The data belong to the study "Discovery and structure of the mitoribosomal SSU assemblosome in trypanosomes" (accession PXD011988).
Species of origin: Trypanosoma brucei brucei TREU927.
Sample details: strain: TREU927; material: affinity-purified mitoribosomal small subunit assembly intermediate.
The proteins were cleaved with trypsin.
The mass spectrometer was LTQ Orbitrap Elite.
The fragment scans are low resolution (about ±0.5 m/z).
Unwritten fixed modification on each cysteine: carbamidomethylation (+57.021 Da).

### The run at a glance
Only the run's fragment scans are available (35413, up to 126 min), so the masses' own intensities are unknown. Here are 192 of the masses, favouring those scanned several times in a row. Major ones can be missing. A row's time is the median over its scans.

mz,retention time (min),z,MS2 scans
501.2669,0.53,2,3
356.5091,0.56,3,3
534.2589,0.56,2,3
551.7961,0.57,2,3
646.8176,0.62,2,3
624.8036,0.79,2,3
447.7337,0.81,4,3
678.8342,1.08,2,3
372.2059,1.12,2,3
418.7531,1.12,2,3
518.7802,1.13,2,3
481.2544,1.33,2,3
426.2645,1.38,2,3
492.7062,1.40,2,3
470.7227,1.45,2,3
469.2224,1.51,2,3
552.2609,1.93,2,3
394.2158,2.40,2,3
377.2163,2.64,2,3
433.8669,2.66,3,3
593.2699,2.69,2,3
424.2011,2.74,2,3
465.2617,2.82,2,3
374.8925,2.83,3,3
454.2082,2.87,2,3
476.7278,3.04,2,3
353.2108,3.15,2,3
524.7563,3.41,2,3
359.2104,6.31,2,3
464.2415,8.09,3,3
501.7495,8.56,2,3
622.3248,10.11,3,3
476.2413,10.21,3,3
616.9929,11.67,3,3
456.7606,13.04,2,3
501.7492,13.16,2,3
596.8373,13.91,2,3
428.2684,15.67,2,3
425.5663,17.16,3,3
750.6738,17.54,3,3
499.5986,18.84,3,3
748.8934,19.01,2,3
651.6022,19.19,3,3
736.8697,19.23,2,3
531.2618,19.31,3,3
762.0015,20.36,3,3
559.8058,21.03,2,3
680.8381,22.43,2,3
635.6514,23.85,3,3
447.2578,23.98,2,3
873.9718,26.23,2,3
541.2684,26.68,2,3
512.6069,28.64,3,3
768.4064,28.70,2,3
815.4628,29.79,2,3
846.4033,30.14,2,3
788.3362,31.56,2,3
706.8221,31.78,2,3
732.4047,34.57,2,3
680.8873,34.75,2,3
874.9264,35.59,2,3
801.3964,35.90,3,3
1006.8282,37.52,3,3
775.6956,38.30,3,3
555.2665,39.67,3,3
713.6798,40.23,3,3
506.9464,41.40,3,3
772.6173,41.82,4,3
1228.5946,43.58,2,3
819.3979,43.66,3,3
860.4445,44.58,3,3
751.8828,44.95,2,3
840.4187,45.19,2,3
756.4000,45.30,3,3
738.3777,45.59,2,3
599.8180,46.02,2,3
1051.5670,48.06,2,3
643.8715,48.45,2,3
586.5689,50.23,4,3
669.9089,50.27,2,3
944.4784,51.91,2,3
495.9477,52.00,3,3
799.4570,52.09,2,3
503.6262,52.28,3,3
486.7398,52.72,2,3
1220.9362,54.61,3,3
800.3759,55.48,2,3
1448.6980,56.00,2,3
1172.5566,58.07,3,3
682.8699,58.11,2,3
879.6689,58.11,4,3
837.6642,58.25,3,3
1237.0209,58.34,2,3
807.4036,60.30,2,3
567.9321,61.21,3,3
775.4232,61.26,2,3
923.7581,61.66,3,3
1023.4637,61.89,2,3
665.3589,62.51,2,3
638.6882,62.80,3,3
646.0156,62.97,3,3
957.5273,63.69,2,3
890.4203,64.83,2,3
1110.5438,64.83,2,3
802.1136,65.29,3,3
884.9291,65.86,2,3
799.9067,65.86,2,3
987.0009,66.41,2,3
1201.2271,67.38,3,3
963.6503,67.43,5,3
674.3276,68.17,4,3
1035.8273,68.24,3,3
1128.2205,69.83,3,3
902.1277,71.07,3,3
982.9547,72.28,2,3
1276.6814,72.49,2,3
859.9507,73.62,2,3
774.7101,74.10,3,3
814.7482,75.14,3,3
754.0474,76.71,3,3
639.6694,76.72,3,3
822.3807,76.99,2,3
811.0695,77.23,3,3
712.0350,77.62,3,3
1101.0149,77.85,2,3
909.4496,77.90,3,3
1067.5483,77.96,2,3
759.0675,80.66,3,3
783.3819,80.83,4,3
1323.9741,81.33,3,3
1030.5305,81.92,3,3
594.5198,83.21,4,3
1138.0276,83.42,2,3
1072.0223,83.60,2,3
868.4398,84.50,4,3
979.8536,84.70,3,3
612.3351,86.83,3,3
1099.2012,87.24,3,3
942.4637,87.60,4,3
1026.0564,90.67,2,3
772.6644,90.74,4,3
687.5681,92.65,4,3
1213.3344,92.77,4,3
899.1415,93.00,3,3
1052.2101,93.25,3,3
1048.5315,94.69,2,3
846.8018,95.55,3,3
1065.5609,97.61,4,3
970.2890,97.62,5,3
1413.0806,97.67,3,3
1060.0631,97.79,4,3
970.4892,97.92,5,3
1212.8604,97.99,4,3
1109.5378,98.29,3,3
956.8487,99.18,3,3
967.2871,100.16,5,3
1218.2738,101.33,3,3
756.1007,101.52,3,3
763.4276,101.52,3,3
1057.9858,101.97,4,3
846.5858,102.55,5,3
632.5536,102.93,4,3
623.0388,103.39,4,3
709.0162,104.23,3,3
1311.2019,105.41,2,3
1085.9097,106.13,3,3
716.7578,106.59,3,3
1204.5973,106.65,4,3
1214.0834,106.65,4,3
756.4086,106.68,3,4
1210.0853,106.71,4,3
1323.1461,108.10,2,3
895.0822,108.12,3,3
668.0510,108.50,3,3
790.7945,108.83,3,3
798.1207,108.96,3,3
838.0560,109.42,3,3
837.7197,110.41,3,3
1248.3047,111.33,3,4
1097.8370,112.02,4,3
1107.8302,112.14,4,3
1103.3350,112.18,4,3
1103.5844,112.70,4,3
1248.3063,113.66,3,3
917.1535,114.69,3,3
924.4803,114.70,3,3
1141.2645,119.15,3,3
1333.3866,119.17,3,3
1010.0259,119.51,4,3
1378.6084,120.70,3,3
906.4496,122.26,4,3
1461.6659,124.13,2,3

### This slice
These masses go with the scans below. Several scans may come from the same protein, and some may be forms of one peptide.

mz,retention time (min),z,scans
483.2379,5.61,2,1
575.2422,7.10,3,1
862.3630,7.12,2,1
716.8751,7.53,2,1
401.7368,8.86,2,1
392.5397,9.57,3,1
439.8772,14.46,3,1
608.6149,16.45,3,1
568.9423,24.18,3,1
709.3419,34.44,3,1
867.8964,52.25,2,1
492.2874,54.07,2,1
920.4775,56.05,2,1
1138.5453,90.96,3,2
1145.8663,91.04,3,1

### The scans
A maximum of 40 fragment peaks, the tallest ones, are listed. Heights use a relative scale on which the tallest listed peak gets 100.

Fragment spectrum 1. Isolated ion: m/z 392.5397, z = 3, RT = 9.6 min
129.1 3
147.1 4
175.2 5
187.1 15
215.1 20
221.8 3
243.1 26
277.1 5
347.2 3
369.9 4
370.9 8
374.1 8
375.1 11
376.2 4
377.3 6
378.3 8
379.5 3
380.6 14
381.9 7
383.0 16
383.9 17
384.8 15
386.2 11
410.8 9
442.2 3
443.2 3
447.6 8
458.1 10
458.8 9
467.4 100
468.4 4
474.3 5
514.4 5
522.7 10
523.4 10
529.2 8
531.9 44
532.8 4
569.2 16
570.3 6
Candidate sequences:
#1 LELYQSASHK, probability 99%
Source protein: Cytochrome c oxidase assembly protein (Tb03.30P12.660, Q57ZC2)
Peak assignments:
* 147.1 = y1
* 442.2 = y4
* 529.2 = y5
* 410.8 = y7^2+
* 467.4 = y8^2+
* 531.9 = y9^2+
* 243.1 = b2
* 129.1 = y1-H2O
* 215.1 = a2

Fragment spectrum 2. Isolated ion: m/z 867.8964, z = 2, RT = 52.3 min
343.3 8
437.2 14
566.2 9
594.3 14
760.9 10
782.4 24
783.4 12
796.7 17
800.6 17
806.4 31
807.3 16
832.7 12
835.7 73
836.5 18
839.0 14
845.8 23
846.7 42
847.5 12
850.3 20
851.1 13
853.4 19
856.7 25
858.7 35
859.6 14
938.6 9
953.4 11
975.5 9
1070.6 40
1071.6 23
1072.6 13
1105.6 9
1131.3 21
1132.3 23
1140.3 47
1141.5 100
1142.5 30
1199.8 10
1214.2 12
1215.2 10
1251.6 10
Candidate sequences:
#1 SDIDYPYVSLDEYR, probability 60%
Source protein: Heat shock protein, mitochondrial, putative (Tb11.02.0250, Q386P5), if the peptide is right
Peak assignments:
* 782.4 = y6
* 1141.5 = y9
* 594.3 = b5
* 953.4 = b8
* 566.2 = a5
* 858.7 = parent-H2O^2+
* 783.4 = y6 isotope
* 1142.5 = y9 isotope

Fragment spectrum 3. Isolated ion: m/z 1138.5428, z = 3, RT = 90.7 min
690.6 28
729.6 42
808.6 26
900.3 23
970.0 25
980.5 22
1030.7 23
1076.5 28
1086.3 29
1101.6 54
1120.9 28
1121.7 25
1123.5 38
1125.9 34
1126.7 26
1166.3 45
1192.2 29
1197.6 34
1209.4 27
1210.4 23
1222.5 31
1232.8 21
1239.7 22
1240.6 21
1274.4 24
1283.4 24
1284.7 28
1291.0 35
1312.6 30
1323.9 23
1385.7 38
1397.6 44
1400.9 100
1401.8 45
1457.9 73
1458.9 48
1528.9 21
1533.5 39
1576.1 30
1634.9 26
Candidate sequences:
#1 EGQPVTALEAEEMYYSSAGPAMAQVLEESVVK, probability 90%
Source protein: Cytochrome c oxidase assembly protein (Tb03.30P12.660, Q57ZC2)
Peak assignments:
* 690.6 = y6
* 1030.7 = y9
* 1101.6 = y10
* 1232.8 = y11
* 1400.9 = y13
* 1457.9 = y14
* 729.6 = y14^2+
* 1528.9 = y15
* 808.6 = y16^2+
* 1385.7 = b13
* 900.3 = b16^2+
* 970.0 = b18-H2O^2+
* 1576.1 = b30-H2O^2+
* 1458.9 = y14 isotope

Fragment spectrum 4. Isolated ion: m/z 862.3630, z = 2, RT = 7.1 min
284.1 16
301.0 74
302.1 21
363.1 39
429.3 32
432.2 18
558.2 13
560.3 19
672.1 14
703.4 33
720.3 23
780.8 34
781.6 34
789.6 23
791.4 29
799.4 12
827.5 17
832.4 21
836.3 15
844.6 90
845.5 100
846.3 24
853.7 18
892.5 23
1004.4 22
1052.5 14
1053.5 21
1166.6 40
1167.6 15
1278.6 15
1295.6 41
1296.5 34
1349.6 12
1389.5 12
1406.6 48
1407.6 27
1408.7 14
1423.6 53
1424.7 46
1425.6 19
Candidate sequences:
#1 YHQENCTACNALDK, probability 99%
Source protein: Cytochrome c oxidase assembly protein (Tb03.30P12.660, Q57ZC2)
Peak assignments:
* 560.3 = y5
* 720.3 = y6
* 791.4 = y7
* 892.5 = y8
* 1052.5 = y9
* 1166.6 = y10
* 1295.6 = y11
* 1423.6 = y12
* 780.8 = y13^2+
* 301.0 = b2
* 429.3 = b3
* 558.2 = b4
* 832.4 = b6
* 1004.4 = b8
* 1278.6 = b10
* 1349.6 = b11
* 789.6 = b13^2+
* 1406.6 = y12-NH3
* 703.4 = y6-NH3 or y12-H2O^2+
* 1167.6 = y10 isotope
* 1296.5 = y11 isotope
* 1407.6 = y12-NH3 isotope
* 1424.7 = y12 isotope

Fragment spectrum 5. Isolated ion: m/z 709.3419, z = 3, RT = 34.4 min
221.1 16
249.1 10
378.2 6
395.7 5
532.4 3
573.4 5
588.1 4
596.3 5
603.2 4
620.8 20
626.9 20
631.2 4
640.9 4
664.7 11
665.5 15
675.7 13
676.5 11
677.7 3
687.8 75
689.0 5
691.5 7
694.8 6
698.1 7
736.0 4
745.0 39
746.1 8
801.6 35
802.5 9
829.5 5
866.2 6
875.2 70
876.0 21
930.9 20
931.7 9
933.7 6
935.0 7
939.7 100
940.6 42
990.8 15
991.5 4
Candidate sequences:
#1 TFEFLCHQSADRYPNLK, probability 99%
Source protein: Cytochrome c oxidase assembly protein (Tb03.30P12.660, Q57ZC2)
Peak assignments:
* 395.7 = y6^2+
* 596.3 = y10^2+
* 664.7 = y11^2+
* 745.0 = y12^2+
* 801.6 = y13^2+
* 875.2 = y14^2+
* 939.7 = y15^2+
* 626.9 = y15^3+
* 675.7 = y16^3+
* 249.1 = b2
* 378.2 = b3
* 990.8 = b16^2+
* 736.0 = y12-H2O^2+
* 221.1 = a2
* 930.9 = y15-H2O^2+ or y15-NH3^2+

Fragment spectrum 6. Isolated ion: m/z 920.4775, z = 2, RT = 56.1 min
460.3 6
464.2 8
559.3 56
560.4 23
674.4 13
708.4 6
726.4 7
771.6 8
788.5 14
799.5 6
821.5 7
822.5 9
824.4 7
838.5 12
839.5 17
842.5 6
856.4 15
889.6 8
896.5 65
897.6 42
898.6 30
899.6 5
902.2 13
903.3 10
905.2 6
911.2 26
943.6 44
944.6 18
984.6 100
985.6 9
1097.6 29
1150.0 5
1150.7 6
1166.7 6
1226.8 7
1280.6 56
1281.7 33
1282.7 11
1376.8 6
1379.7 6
Candidate sequences:
#1 SGLGANNELPVNPIWMK, probability 90%
Source protein: Cytochrome c oxidase assembly protein (Tb03.30P12.660, Q57ZC2)
Peak assignments:
* 464.2 = y3
* 674.4 = y5
* 788.5 = y6
* 984.6 = y8
* 1097.6 = y9
* 1226.8 = y10
* 856.4 = b9
* 1166.7 = b12
* 1376.8 = b14
* 559.3 = y4-H2O
* 726.4 = b8-NH3
* 838.5 = b9-H2O
* 839.5 = b9-NH3 or y15-H2O^2+
* 560.4 = y4-H2O isotope
* 985.6 = y8 isotope

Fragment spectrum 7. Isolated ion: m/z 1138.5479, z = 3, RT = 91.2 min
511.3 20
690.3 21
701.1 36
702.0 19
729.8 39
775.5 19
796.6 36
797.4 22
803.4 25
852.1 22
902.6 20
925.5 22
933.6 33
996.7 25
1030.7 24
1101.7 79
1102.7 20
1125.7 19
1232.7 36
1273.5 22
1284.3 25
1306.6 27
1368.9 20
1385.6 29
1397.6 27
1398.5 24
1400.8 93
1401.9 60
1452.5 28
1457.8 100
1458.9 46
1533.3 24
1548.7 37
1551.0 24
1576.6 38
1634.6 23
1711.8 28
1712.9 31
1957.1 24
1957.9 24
Same precursor as scan 3. Recurring here: that scan's b13, y6, y9, y10, y11, y13, y14 and y14^2+.
Candidate sequences:
#1 EGQPVTALEAEEMYYSSAGPAMAQVLEESVVK, probability 90%
Source protein: Cytochrome c oxidase assembly protein (Tb03.30P12.660, Q57ZC2)
Peak assignments:
* 690.3 = y6
* 803.4 = y7
* 902.6 = y8
* 1030.7 = y9
* 1101.7 = y10
* 1232.7 = y11
* 1400.8 = y13
* 701.1 = y13^2+
* 1457.8 = y14
* 729.8 = y14^2+
* 852.1 = y17^2+
* 933.6 = y18^2+
* 1452.5 = y27^2+
* 511.3 = b5
* 796.6 = b8
* 925.5 = b9
* 996.7 = b10
* 1125.7 = b11
* 1385.6 = b13
* 1548.7 = b14
* 1711.8 = b15
* 1957.1 = b18
* 1306.6 = b25^2+
* 1634.6 = b31^2+
* 797.4 = b8 isotope
* 1102.7 = y10 isotope
* 1458.9 = y14 isotope
* 1712.9 = b15 isotope

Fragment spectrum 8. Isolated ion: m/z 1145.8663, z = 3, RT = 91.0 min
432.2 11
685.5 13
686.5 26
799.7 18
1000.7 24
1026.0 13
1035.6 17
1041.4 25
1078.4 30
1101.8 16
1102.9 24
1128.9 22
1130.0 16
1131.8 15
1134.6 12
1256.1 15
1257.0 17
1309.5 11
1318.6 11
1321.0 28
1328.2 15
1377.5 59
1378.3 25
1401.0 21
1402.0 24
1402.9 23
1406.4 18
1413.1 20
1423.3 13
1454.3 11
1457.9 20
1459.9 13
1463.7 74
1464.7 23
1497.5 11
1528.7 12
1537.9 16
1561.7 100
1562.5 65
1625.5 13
Candidate sequences:
#1 EGQPVTALEAEEMYYSSAGPAMAQVLEESVVK plus a sodium ion in place of a proton (+21.982 Da), site not determined, probability 40%
Source protein: Cytochrome c oxidase assembly protein (Tb03.30P12.660, Q57ZC2), if the peptide is right
Peak assignments:
* 432.2 = y4
* 1101.8 = y10
* 1401.0 = y13
* 1457.9 = y14
* 1528.7 = y15
* 1256.1 = y23^2+
* 1321.0 = y24^2+
* 1377.5 = y25^2+
* 1413.1 = y26^2+
* 1463.7 = y27^2+
* 1561.7 = y29^2+
* 1625.5 = y30^2+
* 1102.9 = b21^2+
* 799.7 = y16-H2O^2+
* 1454.3 = y27-H2O^2+

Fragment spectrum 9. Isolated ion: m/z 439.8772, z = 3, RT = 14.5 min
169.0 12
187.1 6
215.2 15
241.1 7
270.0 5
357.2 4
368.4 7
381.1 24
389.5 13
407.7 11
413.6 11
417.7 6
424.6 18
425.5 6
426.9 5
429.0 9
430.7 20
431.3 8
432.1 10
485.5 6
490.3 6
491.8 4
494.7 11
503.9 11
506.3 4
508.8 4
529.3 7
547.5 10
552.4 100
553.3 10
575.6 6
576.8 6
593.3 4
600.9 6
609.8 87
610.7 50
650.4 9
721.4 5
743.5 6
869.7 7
Candidate sequences:
#1 VDDQVRDEWR, probability 99%
Source protein: Cytochrome c oxidase assembly protein (Tb03.30P12.660, Q57ZC2)
Peak assignments:
* 490.3 = y3
* 381.1 = y5^2+
* 430.7 = y6^2+
* 494.7 = y7^2+
* 552.4 = y8^2+
* 609.8 = y9^2+
* 215.2 = b2
* 357.2 = b6^2+
* 600.9 = y9-H2O^2+
* 187.1 = a2

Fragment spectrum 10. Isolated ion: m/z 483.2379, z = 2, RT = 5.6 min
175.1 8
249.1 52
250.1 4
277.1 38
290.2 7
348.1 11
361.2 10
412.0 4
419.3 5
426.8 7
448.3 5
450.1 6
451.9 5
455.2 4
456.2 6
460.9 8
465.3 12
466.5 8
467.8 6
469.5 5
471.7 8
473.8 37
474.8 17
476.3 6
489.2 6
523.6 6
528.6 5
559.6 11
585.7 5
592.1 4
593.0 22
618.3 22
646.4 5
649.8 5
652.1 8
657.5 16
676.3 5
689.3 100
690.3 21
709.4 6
Candidate sequences:
#1 LYAEQADR, probability 99%
Source protein: Uncharacterized protein (Tb11.02.4330, Q385C2)
Peak assignments:
* 175.1 = y1
* 290.2 = y2
* 361.2 = y3
* 489.2 = y4
* 618.3 = y5
* 689.3 = y6
* 426.8 = y7^2+
* 277.1 = b2
* 348.1 = b3
* 676.3 = b6
* 249.1 = a2
* 473.8 = parent-H2O^2+
* 690.3 = y6 isotope

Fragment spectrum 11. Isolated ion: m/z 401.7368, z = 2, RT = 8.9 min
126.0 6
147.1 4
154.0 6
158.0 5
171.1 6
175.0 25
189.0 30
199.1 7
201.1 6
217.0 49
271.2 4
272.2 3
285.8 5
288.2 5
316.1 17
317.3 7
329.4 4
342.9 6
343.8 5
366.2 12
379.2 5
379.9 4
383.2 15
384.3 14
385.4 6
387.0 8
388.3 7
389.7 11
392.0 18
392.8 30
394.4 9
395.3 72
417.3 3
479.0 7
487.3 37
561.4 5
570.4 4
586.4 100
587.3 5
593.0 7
Candidate sequences:
#1 SEVVAGIK, probability 80%
Source protein: Cytochrome c oxidase assembly protein (Tb03.30P12.660, Q57ZC2), if the peptide is right
Peak assignments:
* 147.1 = y1
* 388.3 = y4
* 487.3 = y5
* 586.4 = y6
* 217.0 = b2
* 316.1 = b3
* 199.1 = b2-H2O
* 189.0 = a2
* 288.2 = a3
* 392.8 = parent-H2O^2+
* 587.3 = y6 isotope

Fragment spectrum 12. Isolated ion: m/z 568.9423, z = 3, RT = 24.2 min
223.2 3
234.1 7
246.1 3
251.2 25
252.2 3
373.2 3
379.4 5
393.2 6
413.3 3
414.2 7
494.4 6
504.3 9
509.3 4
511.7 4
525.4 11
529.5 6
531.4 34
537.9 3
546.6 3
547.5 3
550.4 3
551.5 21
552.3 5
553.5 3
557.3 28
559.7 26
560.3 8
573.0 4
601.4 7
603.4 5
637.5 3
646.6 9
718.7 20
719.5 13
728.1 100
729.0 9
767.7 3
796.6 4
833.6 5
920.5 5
Candidate sequences:
#1 LHYFSHSDDVMVVR, probability 99%
Source protein: Cytochrome c oxidase assembly protein (Tb03.30P12.660, Q57ZC2)
Peak assignments:
* 373.2 = y3
* 504.3 = y4
* 603.4 = y5
* 833.6 = y7
* 920.5 = y8
* 529.5 = y9^2+
* 573.0 = y10^2+
* 646.6 = y11^2+
* 728.1 = y12^2+
* 796.6 = y13^2+
* 531.4 = y13^3+
* 251.2 = b2
* 414.2 = b3
* 393.2 = b6^2+
* 494.4 = b8^2+
* 551.5 = b9^2+
* 601.4 = b10^2+
* 223.2 = a2

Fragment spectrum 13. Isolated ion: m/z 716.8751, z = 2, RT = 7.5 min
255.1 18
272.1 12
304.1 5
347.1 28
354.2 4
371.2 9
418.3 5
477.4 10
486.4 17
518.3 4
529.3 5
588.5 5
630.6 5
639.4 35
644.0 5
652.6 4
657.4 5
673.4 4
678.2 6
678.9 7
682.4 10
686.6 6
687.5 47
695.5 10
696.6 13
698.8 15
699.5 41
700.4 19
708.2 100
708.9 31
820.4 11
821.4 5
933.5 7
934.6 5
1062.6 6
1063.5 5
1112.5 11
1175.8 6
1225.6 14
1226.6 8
Candidate sequences:
#1 EKLELYQSASHK, probability 99%
Source protein: Cytochrome c oxidase assembly protein (Tb03.30P12.660, Q57ZC2)
Peak assignments:
* 529.3 = y5
* 657.4 = y6
* 820.4 = y7
* 933.5 = y8
* 1175.8 = y10
* 588.5 = y10^2+
* 652.6 = y11^2+
* 371.2 = y3 or b3
* 708.2 = parent-H2O^2+
* 821.4 = y7 isotope
* 934.6 = y8 isotope

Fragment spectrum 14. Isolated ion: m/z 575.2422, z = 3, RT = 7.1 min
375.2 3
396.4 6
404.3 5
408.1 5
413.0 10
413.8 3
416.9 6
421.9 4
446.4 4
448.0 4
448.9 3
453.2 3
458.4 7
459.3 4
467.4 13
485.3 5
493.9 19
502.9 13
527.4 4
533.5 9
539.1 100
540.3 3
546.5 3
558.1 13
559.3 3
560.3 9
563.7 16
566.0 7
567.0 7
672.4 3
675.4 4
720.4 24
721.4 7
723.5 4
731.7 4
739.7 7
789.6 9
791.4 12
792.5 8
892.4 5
The same neutral mass as scan 4, in a different charge state and at about the same time. Shared peaks include that scan's b4, b13^2+, y5, y6, y7 and y8.
Candidate sequences:
#1 YHQENCTACNALDK, probability 99%
Source protein: Cytochrome c oxidase assembly protein (Tb03.30P12.660, Q57ZC2)
Peak assignments:
* 375.2 = y3
* 446.4 = y4
* 560.3 = y5
* 720.4 = y6
* 791.4 = y7
* 892.4 = y8
* 558.1 = b4
* 672.4 = b5
* 467.4 = b7^2+
* 502.9 = b8^2+
* 675.4 = b11^2+
* 789.6 = b13^2+
* 493.9 = b8-H2O^2+
* 559.3 = b4 isotope
* 721.4 = y6 isotope
* 792.5 = y7 isotope

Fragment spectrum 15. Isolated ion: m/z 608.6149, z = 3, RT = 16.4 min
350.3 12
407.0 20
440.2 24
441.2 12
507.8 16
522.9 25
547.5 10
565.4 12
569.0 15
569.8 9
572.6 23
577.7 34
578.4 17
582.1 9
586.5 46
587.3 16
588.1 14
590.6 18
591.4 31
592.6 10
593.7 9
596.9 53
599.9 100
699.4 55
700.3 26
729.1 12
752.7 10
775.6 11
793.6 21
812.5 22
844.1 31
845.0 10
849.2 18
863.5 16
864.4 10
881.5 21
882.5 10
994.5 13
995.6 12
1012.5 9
Candidate sequences:
#1 HTEVVDEAMLSGDHQR, probability 99%
Source protein: Glycerol-3-phosphate dehydrogenase NAD-dependent N-terminal domain-containing protein (Tb03.48K5.310, Q582Q7)
Peak assignments:
* 440.2 = y3
* 699.4 = y6
* 812.5 = y7
* 407.0 = y7^2+
* 507.8 = y9^2+
* 572.6 = y10^2+
* 729.1 = y13^2+
* 793.6 = y14^2+
* 844.1 = y15^2+
* 881.5 = b8
* 1012.5 = b9
* 863.5 = b8-H2O
* 350.3 = b3-H2O or y6^2+
* 700.3 = y6 isotope
* 864.4 = b8-H2O isotope
* 882.5 = b8 isotope

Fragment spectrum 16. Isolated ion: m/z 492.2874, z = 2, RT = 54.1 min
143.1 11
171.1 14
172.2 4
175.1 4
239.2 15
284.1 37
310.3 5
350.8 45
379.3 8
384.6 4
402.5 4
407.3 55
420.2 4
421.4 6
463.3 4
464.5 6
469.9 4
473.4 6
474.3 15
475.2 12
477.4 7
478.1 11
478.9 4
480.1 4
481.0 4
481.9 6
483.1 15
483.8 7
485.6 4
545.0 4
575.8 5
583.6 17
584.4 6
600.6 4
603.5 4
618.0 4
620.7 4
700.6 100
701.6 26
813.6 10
Candidate sequences:
#1 GILPEWLR, probability 99%
Source protein: Heat shock protein, mitochondrial, putative (Tb11.02.0250, Q386P5)
Peak assignments:
* 175.1 = y1
* 474.3 = y3
* 603.5 = y4
* 700.6 = y5
* 350.8 = y5^2+
* 813.6 = y6
* 407.3 = y6^2+
* 171.1 = b2
* 284.1 = b3
* 143.1 = a2
* 483.1 = parent-H2O^2+
* 701.6 = y5 isotope

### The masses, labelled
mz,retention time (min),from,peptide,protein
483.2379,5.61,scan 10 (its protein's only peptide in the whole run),LYAEQADR,Uncharacterized protein (Q385C2) (rests on one peptide)
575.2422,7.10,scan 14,YHQENCTACNALDK,Tb03.30P12.660
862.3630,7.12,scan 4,YHQENCTACNALDK,Tb03.30P12.660
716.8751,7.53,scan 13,EKLELYQSASHK,Tb03.30P12.660
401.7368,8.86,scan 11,SEVVAGIK (uncertain),"Tb03.30P12.660, if the peptide is right"
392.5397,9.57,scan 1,LELYQSASHK,Tb03.30P12.660
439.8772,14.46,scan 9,VDDQVRDEWR,Tb03.30P12.660
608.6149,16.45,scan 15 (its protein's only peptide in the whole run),HTEVVDEAMLSGDHQR,Tb03.48K5.310 (rests on one peptide)
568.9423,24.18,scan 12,LHYFSHSDDVMVVR,Tb03.30P12.660
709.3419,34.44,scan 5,TFEFLCHQSADRYPNLK,Tb03.30P12.660
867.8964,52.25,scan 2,SDIDYPYVSLDEYR (uncertain),"Heat shock protein, mitochondrial, putative (Q386P5), if the peptide is right"
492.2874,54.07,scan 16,GILPEWLR,"Heat shock protein, mitochondrial, putative (Q386P5)"
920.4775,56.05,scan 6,SGLGANNELPVNPIWMK,Tb03.30P12.660
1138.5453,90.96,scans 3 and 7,EGQPVTALEAEEMYYSSAGPAMAQVLEESVVK,Tb03.30P12.660
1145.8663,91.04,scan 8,"EGQPVTALEAEEMYYSSAGPAMAQVLEESVVK and a sodium ion in place of a proton (+21.982 Da), position not fixed by the fragments (only a guess)","Tb03.30P12.660, if the peptide is right"

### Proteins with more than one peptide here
- Scans 1, 3, 4, 5, 6, 7, 9, 12, 13 and 14: 8 peptides of Cytochrome c oxidase assembly protein (Tb03.30P12.660, Q57ZC2). These scans cover residues 30-41, 54-70, 89-133, 192-223 and 255-264 of its 284 residues. Scans 8 and 11 may belong here too.